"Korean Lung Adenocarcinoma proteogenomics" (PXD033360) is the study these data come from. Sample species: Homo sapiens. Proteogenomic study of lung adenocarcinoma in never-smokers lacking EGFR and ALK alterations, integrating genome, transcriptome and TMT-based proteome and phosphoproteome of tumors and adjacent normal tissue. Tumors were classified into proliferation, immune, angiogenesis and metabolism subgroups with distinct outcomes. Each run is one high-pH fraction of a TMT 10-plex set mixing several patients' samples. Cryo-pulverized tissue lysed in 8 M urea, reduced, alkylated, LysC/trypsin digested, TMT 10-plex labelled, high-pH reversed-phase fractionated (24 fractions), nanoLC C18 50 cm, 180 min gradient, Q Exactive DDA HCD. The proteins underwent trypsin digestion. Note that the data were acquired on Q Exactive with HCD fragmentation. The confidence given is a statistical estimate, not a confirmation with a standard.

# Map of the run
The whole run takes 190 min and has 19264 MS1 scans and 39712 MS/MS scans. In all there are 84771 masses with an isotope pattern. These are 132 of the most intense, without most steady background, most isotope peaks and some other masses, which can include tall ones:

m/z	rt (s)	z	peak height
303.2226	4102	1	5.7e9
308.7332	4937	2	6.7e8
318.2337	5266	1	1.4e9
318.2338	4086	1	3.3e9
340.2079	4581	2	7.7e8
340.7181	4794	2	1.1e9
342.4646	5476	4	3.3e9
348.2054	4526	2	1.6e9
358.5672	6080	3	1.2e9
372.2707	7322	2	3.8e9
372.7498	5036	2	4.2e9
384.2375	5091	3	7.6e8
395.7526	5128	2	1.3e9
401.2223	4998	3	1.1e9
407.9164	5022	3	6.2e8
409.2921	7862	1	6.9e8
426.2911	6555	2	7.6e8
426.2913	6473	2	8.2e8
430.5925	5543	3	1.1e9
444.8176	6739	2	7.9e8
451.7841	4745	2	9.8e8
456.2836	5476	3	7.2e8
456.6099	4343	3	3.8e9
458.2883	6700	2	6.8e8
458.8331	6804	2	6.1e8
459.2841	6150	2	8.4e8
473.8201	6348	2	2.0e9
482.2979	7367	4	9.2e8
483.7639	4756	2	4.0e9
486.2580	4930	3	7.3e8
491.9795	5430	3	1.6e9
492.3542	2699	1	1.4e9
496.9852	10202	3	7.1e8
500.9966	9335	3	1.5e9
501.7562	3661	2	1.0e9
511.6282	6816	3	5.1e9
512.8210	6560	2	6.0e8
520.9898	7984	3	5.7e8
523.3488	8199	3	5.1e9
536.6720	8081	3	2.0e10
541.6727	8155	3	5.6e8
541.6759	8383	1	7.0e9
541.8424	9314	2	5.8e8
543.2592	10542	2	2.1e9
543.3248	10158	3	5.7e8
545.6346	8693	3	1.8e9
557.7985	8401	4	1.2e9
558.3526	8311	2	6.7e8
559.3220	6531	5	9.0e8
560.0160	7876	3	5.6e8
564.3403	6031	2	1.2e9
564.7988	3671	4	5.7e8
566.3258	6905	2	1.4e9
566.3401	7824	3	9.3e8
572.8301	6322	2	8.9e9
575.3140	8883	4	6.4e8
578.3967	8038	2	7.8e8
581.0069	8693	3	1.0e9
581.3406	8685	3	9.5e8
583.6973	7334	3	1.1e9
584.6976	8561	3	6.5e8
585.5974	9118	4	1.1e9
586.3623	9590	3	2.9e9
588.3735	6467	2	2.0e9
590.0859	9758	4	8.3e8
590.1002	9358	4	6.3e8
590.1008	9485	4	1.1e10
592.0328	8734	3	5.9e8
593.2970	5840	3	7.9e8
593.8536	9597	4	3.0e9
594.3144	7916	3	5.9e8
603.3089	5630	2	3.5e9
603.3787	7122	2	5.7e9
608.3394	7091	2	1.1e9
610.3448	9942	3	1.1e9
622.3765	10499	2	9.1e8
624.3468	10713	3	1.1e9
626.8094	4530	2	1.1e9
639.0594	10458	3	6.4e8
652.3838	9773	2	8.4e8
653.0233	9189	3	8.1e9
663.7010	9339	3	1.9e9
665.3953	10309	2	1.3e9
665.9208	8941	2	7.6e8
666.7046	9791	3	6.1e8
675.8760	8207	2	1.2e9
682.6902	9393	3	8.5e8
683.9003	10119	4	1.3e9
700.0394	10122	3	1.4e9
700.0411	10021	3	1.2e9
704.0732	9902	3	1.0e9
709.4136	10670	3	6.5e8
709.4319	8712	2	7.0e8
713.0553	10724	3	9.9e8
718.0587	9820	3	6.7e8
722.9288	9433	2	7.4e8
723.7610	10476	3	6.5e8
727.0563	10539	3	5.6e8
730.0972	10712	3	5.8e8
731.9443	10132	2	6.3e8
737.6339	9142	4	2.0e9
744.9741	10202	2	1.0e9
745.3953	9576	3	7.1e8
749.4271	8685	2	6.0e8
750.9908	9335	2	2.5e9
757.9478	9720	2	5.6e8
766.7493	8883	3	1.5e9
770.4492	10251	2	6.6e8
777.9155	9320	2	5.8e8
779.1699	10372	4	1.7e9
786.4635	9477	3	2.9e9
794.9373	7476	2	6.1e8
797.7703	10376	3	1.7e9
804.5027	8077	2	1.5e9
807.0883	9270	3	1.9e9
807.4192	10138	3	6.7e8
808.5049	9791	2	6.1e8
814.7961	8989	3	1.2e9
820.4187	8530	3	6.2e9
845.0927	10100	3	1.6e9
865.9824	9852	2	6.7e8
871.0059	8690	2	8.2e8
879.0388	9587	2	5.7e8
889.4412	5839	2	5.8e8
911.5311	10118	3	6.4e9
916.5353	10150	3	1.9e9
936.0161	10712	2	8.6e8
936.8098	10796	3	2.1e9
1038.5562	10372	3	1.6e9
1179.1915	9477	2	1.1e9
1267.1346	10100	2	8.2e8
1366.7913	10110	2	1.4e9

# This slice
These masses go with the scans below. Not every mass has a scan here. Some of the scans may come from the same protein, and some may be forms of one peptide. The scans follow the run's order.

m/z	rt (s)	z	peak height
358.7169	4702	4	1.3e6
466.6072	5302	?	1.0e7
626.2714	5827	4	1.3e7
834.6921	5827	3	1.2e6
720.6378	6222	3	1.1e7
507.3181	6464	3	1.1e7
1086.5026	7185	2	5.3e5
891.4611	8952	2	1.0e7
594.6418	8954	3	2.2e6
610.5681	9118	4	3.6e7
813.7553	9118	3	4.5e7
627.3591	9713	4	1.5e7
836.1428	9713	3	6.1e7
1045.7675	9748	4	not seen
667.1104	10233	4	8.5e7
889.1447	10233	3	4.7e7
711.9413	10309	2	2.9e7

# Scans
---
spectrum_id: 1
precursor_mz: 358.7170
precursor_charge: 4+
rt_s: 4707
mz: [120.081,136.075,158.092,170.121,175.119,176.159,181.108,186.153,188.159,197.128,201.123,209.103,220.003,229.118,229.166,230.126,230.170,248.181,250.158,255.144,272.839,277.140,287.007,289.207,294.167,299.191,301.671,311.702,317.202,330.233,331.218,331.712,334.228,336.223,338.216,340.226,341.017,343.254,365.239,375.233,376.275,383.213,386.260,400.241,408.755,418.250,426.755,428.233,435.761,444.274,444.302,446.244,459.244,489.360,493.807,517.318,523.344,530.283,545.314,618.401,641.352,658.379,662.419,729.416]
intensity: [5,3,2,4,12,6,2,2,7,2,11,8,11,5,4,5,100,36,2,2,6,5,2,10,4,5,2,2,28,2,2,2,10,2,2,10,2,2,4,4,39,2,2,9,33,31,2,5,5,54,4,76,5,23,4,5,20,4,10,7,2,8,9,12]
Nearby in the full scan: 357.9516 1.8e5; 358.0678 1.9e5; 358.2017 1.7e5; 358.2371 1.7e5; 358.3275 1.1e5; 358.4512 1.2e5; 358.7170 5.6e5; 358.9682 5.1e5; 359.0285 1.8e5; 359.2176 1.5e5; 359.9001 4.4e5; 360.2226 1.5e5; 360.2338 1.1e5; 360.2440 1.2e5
Possible sequences:
1. (tmt)-SEVAHRFK(tmt) (confident)
From: Albumin (ALB, P02768)
Fragment annotation: 230.17 = tag ion | 446.24 = b2 | 444.27 = y5^2 | 376.28 = y1 | 408.76 = y4^2 | 418.25 = a2 | 317.20 = b1 | 523.34 = y2 | 201.12 = internal EV-CO | 340.23 = y3^2 | 289.21 = a1 | 545.31 = b3 | 662.42 = y3-NH3 | 400.24 = y4-NH3^2 | 209.10 = internal AH | 272.84 = y4^3 | 428.23 = b2-H2O | 120.08 = imm(F) | 517.32 = a3 | 435.76 = y5-NH3^2 | 229.12 = internal EV | 493.81 = y6^2 | 294.17 = internal HR | 331.71 = y3-NH3^2 | 181.11 = internal AH-CO

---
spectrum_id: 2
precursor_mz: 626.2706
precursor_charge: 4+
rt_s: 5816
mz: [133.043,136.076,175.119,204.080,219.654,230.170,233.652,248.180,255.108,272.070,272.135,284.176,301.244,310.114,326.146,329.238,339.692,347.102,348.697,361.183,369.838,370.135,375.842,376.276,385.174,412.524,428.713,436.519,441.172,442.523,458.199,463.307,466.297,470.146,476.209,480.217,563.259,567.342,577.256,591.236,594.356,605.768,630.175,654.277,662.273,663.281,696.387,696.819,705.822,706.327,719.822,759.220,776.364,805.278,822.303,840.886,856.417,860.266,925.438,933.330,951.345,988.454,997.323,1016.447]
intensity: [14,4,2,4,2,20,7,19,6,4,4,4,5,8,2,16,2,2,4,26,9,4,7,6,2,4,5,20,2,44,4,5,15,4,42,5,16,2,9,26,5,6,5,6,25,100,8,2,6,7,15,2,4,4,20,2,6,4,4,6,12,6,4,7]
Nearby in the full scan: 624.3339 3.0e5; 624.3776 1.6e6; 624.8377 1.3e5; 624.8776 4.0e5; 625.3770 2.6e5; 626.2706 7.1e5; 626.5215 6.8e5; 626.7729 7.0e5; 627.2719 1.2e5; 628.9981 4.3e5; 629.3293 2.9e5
Possible sequences:
1. (tmt)-VHTEC(cam)C(cam)HGDLLEC(cam)ADDRAD (confident)
From: Albumin (ALB, P02768)
Fragment annotation: 663.28 = b9^2 | 442.52 = b9^3 | 476.21 = y4 | 591.24 = y5 | 361.18 = y3 | 662.27 = y6 | 230.17 = tag ion | 822.30 = y7 | 329.24 = b1 | 466.30 = b2 | 719.82 = b10^2 | 133.04 = imm(C(cam)) | 951.35 = y8 | 577.26 = b7^2 | 696.39 = b4 | 310.11 = internal HGD | 233.65 = b2^2 | 1016.45 = b6 | 654.28 = b9-H2O^2 | 933.33 = y8-H2O | 605.77 = b8^2 | 988.45 = a6 | 856.42 = b5 | 301.24 = a1 | 428.71 = b5^2 | 480.22 = b10^3 | 458.20 = y4-H2O | 805.28 = y7-NH3 | 348.70 = b4^2 | 470.15 = internal C(cam)HGD | 272.14 = internal DR | 776.36 = b11^2 | 284.18 = b3^2 | 347.10 = internal C(cam)AD | 339.69 = b4-H2O^2 | 840.89 = b12^2 | 385.17 = b7^3 | 567.34 = b3

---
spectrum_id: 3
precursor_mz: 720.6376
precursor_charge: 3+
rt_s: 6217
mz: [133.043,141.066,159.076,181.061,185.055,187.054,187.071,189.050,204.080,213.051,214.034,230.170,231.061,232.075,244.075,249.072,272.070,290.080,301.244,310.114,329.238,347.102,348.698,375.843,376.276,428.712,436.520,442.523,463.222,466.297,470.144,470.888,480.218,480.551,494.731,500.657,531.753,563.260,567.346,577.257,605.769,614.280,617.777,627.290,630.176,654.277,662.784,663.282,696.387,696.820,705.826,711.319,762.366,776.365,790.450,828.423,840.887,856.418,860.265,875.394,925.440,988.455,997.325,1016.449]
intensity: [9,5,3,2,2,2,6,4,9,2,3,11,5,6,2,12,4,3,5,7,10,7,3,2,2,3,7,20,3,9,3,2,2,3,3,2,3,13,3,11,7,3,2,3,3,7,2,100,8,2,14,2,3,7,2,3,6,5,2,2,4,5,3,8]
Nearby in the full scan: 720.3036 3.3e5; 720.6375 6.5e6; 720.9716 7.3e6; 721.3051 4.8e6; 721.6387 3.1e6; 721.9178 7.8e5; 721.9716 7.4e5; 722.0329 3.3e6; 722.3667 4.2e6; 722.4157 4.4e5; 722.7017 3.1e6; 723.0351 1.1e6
Relative to scan 2, this peptide measures about 342.16 Da lighter. Shared peaks include that scan's b5, b5^2, b6, b7^2, b8^2, b9^2, b11^2 and b12^2. Moved by the same mass: that scan's y5 to 249.07 (y2 here).
Possible sequences:
1. (tmt)-VHTEC(cam)C(cam)HGDLLEC(cam)ADD (confident)
From: Albumin (ALB, P02768)
Fragment annotation: 663.28 = b9^2 | 249.07 = y2 | 577.26 = b7^2 | 230.17 = tag ion | 329.24 = b1 | 133.04 = imm(C(cam)) | 466.30 = b2 | 204.08 = internal C(cam)A-CO | 1016.45 = b6 | 696.39 = b4 | 605.77 = b8^2 | 776.37 = b11^2 | 654.28 = b9-H2O^2 | 347.10 = internal C(cam)AD | 310.11 = internal HGD | 187.07 = internal AD | 232.08 = internal C(cam)A | 840.89 = b12^2 | 231.06 = y2-H2O | 856.42 = b5 | 988.46 = a6 | 301.24 = a1 | 272.07 = internal EC(cam)-H2O | 159.08 = internal AD-CO | 828.42 = a5 | 428.71 = b5^2 | 470.14 = internal C(cam)HGD | 567.35 = b3 | 290.08 = internal EC(cam) | 348.70 = b4^2

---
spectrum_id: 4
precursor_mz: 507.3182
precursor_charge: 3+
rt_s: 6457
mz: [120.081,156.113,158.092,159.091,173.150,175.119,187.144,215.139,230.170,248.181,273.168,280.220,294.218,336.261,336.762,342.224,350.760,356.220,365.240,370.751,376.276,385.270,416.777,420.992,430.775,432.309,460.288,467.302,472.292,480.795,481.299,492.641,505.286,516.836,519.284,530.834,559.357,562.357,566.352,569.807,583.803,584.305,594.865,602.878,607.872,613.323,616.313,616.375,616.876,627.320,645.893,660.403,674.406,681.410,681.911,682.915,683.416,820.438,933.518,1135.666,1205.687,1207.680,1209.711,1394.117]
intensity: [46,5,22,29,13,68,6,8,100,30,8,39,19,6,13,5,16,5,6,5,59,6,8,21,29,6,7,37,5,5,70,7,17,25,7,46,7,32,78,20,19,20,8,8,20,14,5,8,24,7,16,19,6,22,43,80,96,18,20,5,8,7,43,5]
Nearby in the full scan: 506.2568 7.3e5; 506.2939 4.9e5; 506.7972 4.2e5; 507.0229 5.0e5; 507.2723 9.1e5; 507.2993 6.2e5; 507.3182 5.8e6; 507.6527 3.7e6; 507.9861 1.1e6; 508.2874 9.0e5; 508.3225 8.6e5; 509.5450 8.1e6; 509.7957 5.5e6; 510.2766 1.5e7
Possible sequences:
1. (tmt)-K(tmt)LC(cam)TVATLR (confident)
From: Albumin (ALB, P02768)
Fragment annotation: 230.17 = tag ion | 566.35 = b6^2 | 481.30 = b4^2 | 175.12 = y1 | 530.83 = b5^2 | 430.78 = b3^2 | 616.88 = b7^2 | 158.09 = y1-NH3 | 607.87 = b7-H2O^2 | 933.52 = y8 | 294.22 = b1^2 | 660.40 = y6 | 820.44 = y7 | 350.76 = b2^2 | 559.36 = y5 | 460.29 = y4 | 472.29 = b4-H2O^2

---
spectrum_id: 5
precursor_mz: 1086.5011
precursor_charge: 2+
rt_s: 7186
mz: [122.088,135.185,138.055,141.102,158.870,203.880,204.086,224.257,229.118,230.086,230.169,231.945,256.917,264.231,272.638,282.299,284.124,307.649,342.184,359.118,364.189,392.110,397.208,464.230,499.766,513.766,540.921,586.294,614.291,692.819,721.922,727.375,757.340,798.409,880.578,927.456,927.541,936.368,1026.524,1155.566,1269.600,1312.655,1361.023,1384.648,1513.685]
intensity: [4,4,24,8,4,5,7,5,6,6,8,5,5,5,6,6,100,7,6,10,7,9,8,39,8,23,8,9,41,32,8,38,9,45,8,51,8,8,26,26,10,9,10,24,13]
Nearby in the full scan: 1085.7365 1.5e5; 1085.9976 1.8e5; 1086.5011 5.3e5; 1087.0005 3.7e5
Possible sequences:
1. (tmt)-SHC(cam)IAEVENDEM(ox)PADLP (leaning)
2. (tmt)-SHC(cam)IAEVENDEMP(ox)ADLP (doubtful)
From: Albumin (ALB, P02768)
Fragment annotation, assuming the first: 284.12 = internal PAD | 927.46 = b6 | 798.41 = b5 | 614.29 = b3 | 727.38 = b4 | 692.82 = b10^2 | 1026.52 = b7 | 1155.57 = b8 | 1384.65 = b10 | 1513.69 = b11 | 359.12 = internal END | 1269.60 = b9 | 757.34 = b11^2 | 392.11 = internal DEM(ox) | 586.29 = a3 | 397.21 = y4-H2O | 230.17 = tag ion | 229.12 = internal EV

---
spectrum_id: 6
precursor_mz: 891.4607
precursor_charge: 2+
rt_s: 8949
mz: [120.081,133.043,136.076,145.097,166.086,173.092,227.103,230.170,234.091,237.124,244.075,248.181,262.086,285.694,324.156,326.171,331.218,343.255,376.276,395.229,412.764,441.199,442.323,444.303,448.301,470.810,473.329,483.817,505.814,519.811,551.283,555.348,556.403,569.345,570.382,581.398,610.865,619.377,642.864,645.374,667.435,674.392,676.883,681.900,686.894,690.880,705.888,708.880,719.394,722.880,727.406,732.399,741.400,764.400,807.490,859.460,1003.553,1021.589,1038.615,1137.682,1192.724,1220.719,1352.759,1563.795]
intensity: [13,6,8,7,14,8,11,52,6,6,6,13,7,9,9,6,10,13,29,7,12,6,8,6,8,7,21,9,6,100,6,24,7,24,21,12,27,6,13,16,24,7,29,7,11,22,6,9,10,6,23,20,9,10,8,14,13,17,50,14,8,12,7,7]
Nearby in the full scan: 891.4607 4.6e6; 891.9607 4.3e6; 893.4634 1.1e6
Possible sequences:
1. (tmt)-LVRPEVDVM(ox)C(cam)TAF (confident)
From: Albumin (ALB, P02768)
Fragment annotation: 519.81 = b7^2 | 230.17 = tag ion | 1038.62 = b7 | 569.35 = b8^2 | 1021.59 = b7-NH3 | 859.46 = precursor-CH4SO^2 | 166.09 = y1 | 1137.68 = b8 | 642.86 = b9^2 | 120.08 = imm(F) | 343.26 = b1 | 581.40 = b3-NH3 | 1220.72 = b9-CH4SO | 764.40 = b11-H2O^2 | 807.49 = b5-NH3 | 442.32 = b2 | 133.04 = imm(C(cam)) | 237.12 = y2 | 441.20 = internal PEVD | 722.88 = b10^2 | 326.17 = internal PEV

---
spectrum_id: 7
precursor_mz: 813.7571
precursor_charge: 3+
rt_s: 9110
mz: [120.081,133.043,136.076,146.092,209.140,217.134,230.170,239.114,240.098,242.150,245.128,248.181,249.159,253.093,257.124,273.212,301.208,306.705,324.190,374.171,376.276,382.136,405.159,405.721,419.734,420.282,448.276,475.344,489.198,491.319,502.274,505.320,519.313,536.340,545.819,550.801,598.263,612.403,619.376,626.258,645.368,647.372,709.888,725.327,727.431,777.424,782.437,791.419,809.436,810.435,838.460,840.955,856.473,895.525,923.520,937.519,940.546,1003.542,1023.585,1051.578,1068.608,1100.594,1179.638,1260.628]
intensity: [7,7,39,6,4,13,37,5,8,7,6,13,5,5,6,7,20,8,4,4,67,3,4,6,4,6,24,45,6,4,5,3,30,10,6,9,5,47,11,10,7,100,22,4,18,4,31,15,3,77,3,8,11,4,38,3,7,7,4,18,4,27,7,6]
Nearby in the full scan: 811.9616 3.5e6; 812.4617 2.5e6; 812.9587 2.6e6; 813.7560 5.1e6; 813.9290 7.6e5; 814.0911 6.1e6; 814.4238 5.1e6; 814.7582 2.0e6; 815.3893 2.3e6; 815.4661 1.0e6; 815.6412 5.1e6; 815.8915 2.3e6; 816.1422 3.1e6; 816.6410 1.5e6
Possible sequences:
1. (tmt)-AFAQYLQQC(cam)PFEDHVK(tmt) (confident)
From: Albumin (ALB, P02768)
Fragment annotation: 647.37 = b4 | 810.44 = b5 | 376.28 = y1 | 612.40 = y3 | 475.34 = y2 | 136.08 = imm(Y) | 923.52 = b6 | 230.17 = tag ion | 782.44 = a5 | 519.31 = b3 | 1100.59 = y7 | 448.28 = b2 | 301.21 = b1 | 727.43 = y4 | 1051.58 = b7 | 217.13 = internal PF-CO | 619.38 = a4 | 856.47 = y5 | 626.26 = internal PFEDH | 550.80 = y7^2 | 306.71 = y3^2 | 273.21 = a1 | 1179.64 = b8 | 120.08 = imm(F) | 133.04 = imm(C(cam)) | 242.15 = internal LQ | 1003.54 = y6 | 489.20 = internal PFED | 257.12 = internal QQ | 245.13 = internal PF | 420.28 = a2 | 1260.63 = y8 | 253.09 = internal DH | 502.27 = y6^2 | 895.53 = a6 | 725.33 = internal PFEDHV | 1023.59 = a7 | 491.32 = a3 | 405.16 = internal C(cam)PF | 374.17 = internal PFE | 419.73 = y5-H2O^2 | 838.46 = y5-H2O | 382.14 = internal EDH

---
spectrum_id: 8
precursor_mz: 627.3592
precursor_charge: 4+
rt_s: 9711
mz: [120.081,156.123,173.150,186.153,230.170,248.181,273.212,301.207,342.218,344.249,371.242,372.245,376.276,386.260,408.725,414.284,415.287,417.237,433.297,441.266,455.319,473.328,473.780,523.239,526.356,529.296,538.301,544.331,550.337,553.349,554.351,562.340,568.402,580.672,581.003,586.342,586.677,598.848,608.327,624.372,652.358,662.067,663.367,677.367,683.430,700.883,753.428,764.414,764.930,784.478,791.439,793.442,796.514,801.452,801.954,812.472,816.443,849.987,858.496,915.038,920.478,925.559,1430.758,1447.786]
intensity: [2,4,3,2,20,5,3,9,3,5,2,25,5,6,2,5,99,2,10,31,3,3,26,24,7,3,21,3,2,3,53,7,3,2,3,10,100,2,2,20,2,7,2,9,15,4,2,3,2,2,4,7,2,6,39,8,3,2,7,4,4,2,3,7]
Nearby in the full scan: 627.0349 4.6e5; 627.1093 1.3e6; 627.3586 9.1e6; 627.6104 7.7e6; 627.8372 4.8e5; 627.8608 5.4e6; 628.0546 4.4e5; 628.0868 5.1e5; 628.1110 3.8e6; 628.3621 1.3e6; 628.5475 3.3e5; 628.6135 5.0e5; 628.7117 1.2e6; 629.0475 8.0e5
Possible sequences:
1. (tmt)-AAC(triox)LLPK(tmt)LDELRDEGK(tmt) (fairly confident)
From: Albumin (ALB, P02768)
Fragment annotation: 586.68 = y11^3 | 415.29 = y2-H2O | 473.78 = y6^2 | 372.25 = b2 | 523.24 = b3 | 538.30 = y7^2 | 230.17 = tag ion | 624.37 = y12^3 | 683.43 = internal PK(tmt)LD | 433.30 = y2 | 677.37 = y4 | 301.21 = b1 | 812.47 = internal PK(tmt)LDE | 562.34 = y3 | 662.07 = y13^3 | 344.25 = a2 | 376.28 = y1 | 816.44 = y5-NH3 | 455.32 = internal PK(tmt) | 568.40 = internal LPK(tmt) | 529.30 = y7-H2O^2 | 273.21 = a1 | 544.33 = y3-H2O | 652.36 = y9^2 | 408.73 = y5-NH3^2 | 925.56 = internal PK(tmt)LDEL | 417.24 = y5^2

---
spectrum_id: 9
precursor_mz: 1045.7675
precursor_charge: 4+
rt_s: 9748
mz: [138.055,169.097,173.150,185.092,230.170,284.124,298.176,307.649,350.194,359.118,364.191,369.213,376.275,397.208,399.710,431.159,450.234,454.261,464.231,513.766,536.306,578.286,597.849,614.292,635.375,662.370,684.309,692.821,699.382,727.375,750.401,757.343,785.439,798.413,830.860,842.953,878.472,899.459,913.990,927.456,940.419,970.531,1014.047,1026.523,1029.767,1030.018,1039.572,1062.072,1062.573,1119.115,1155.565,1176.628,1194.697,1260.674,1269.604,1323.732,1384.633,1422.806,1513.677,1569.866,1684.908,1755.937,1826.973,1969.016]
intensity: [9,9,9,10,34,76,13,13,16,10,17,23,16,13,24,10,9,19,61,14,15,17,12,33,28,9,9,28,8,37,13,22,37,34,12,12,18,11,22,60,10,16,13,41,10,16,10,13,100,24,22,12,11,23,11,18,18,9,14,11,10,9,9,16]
Possible sequences:
1. (tmt)-SHC(cam)IAEVENDEM(ox)PADLPSLAADFVESK(tmt)DVC(cam)K(tmt) (confident)
From: Albumin (ALB, P02768)
Fragment annotation: 1062.57 = y15^2 | 284.12 = internal PAD | 464.23 = b6^2 | 927.46 = b6 | 1026.52 = b7 | 727.38 = b4 | 785.44 = y9^2 | 230.17 = tag ion | 798.41 = b5 | 614.29 = b3 | 635.38 = y3 | 692.82 = b10^2 | 399.71 = b5^2 | 1119.12 = y16^2 | 369.21 = internal PSLA | 1260.67 = y19^2 | 1155.57 = b8 | 757.34 = b11^2 | 913.99 = y12^2 | 454.26 = b2 | 1384.63 = b10 | 1323.73 = y7 | 878.47 = y11^2 | 364.19 = b4^2 | 578.29 = b8^2 | 376.28 = y1 | 970.53 = y13^2 | 1030.02 = precursor-CH4SO^4 isotope | 536.31 = y2 | 1513.68 = b11 | 513.77 = b7^2 | 397.21 = internal PADL | 750.40 = y4 | 1014.05 = y14^2 | 307.65 = b3^2 | 298.18 = internal LPS | 597.85 = y6^2 | 1176.63 = y17^2 | 842.95 = y10^2 | 830.86 = b12^2 | 1194.70 = y6 | 1269.60 = b9 | 899.46 = a6 | 1569.87 = y9 | 1684.91 = y10 | 185.09 = internal PS | 359.12 = internal END | 1029.77 = precursor-CH4SO^4 | 431.16 = internal M(ox)PAD | 1755.94 = y11 | 662.37 = y7^2 | 1826.97 = y12 | 1422.81 = y8 | 169.10 = internal PA | 684.31 = b10-NH3^2 | 699.38 = a4

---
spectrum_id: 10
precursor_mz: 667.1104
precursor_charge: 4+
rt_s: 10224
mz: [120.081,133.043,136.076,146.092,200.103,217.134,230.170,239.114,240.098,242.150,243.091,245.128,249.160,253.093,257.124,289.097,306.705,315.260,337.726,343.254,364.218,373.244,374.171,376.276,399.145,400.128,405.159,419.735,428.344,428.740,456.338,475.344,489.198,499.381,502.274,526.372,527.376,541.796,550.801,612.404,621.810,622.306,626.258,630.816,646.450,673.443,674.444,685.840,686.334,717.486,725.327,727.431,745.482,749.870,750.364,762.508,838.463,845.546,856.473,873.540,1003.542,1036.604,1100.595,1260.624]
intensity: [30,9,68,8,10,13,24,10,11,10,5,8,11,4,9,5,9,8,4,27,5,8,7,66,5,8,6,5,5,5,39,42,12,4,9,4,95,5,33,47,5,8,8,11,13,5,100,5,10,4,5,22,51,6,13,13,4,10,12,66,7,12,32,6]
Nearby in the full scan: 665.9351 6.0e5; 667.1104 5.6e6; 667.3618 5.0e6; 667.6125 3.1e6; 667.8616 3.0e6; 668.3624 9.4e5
Compared with scan 7, this peptide measures about 226.16 Da heavier. Recurring here: scan 7's y3^2, y4, y5, y6, y6^2, y7, y7^2 and y8. Shifted by that mass: that scan's b1 to 527.38 (b3 here), b2 to 674.44 (b4 here), b3 to 745.48 (b5 here), b4 to 873.54 (b6 here), b5 to 1036.60 (b7 here).
Possible sequences:
1. (tmt)-LIAFAQYLQQC(cam)PFEDHVK(tmt) (confident)
From: Albumin (ALB, P02768)
Fragment annotation: 674.44 = b4 | 527.38 = b3 | 136.08 = imm(Y) | 873.54 = b6 | 376.28 = y1 | 745.48 = b5 | 612.40 = y3 | 475.34 = y2 | 456.34 = b2 | 550.80 = y7^2 | 1100.60 = y7 | 120.08 = imm(F) | 343.25 = b1 | 230.17 = tag ion | 727.43 = y4 | 217.13 = internal PF-CO | 750.36 = y10-NH3^2 | 646.45 = a4 | 1036.60 = b7 | 489.20 = internal PFED | 856.47 = y5 | 630.82 = y8^2 | 686.33 = y9-NH3^2 | 200.10 = internal AQ | 845.55 = a6 | 242.15 = internal LQ | 133.04 = imm(C(cam)) | 257.12 = internal QQ | 502.27 = y6^2 | 306.71 = y3^2 | 315.26 = a1 | 245.13 = internal PF | 622.31 = y8-NH3^2 | 626.26 = internal PFEDH | 1003.54 = y6 | 374.17 = internal PFE | 405.16 = internal C(cam)PF | 749.87 = y10-H2O^2 | 1260.62 = y8 | 621.81 = y8-H2O^2 | 428.74 = y5^2 | 725.33 = internal PFEDHV | 419.74 = y5-H2O^2 | 289.10 = internal QC(cam) | 364.22 = y4^2 | 541.80 = y7-H2O^2 | 685.84 = y9-H2O^2 | 428.34 = a2 | 717.49 = a5 | 253.09 = internal DH | 838.46 = y5-H2O | 499.38 = a3

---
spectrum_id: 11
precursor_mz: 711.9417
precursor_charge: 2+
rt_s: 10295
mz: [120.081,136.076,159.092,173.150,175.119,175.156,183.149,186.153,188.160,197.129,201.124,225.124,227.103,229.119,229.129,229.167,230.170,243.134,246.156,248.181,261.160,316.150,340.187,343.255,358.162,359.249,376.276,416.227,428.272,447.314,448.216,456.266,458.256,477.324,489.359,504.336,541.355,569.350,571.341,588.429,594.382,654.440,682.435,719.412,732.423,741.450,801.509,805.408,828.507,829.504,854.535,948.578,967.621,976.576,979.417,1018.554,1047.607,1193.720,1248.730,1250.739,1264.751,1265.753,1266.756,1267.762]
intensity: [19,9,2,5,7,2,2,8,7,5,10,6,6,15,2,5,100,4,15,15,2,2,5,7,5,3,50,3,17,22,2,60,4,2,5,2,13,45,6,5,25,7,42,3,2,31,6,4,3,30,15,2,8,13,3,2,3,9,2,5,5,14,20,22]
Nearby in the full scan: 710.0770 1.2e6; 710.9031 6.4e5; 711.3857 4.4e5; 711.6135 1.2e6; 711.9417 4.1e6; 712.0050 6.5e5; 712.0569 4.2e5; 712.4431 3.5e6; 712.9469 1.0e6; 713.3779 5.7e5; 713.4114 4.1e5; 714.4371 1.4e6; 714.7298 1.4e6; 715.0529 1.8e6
Possible sequences:
1. (tmt)-PELLFFAK(tmt) (confident)
From: Albumin (ALB, P02768)
Fragment annotation: 230.17 = tag ion | 456.27 = b2 | 376.28 = y1 | 569.35 = b3 | 682.44 = b4 | 741.45 = y4 | 829.50 = b5 | 594.38 = y3 | 447.31 = y2 | 120.08 = imm(F) | 428.27 = a2 | 854.54 = y5 | 976.58 = b6 | 541.36 = a3 | 967.62 = y6 | 654.44 = a4 | 225.12 = internal EL-H2O | 801.51 = a5 | 243.13 = internal EL | 1047.61 = b7 | 359.25 = y1-NH3 | 948.58 = a6 | 261.16 = internal LF

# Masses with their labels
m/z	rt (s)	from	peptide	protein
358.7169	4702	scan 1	(tmt)-SEVAHRFK(tmt)	ALB
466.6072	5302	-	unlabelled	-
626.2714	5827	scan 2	(tmt)-VHTEC(cam)C(cam)HGDLLEC(cam)ADDRAD	ALB
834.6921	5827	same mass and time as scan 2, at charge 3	(tmt)-VHTEC(cam)C(cam)HGDLLEC(cam)ADDRAD	ALB
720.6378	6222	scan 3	(tmt)-VHTEC(cam)C(cam)HGDLLEC(cam)ADD	ALB
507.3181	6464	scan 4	(tmt)-K(tmt)LC(cam)TVATLR	ALB
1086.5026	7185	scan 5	(tmt)-SHC(cam)IAEVENDEM(ox)PADLP (site uncertain)	ALB
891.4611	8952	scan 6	(tmt)-LVRPEVDVM(ox)C(cam)TAF	ALB
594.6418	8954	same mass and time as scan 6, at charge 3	(tmt)-LVRPEVDVM(ox)C(cam)TAF	ALB
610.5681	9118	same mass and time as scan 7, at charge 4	(tmt)-AFAQYLQQC(cam)PFEDHVK(tmt)	ALB
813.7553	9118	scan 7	(tmt)-AFAQYLQQC(cam)PFEDHVK(tmt)	ALB
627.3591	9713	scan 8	(tmt)-AAC(triox)LLPK(tmt)LDELRDEGK(tmt)	ALB
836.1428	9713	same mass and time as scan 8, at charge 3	(tmt)-AAC(triox)LLPK(tmt)LDELRDEGK(tmt)	ALB
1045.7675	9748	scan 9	(tmt)-SHC(cam)IAEVENDEM(ox)PADLPSLAADFVESK(tmt)DVC(cam)K(tmt)	ALB
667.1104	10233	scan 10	(tmt)-LIAFAQYLQQC(cam)PFEDHVK(tmt)	ALB
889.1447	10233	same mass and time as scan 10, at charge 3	(tmt)-LIAFAQYLQQC(cam)PFEDHVK(tmt)	ALB
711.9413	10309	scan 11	(tmt)-PELLFFAK(tmt)	ALB

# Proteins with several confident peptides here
- Scans 1, 2, 3, 4, 5, 6, 7, 8, 9, 10 and 11: 11 peptides of Albumin (ALB, P02768). These scans cover residues 29-36, 48-65, 97-105, 139-151, 176-183, 199-214, 265-283 and 311-341 of its 609 residues.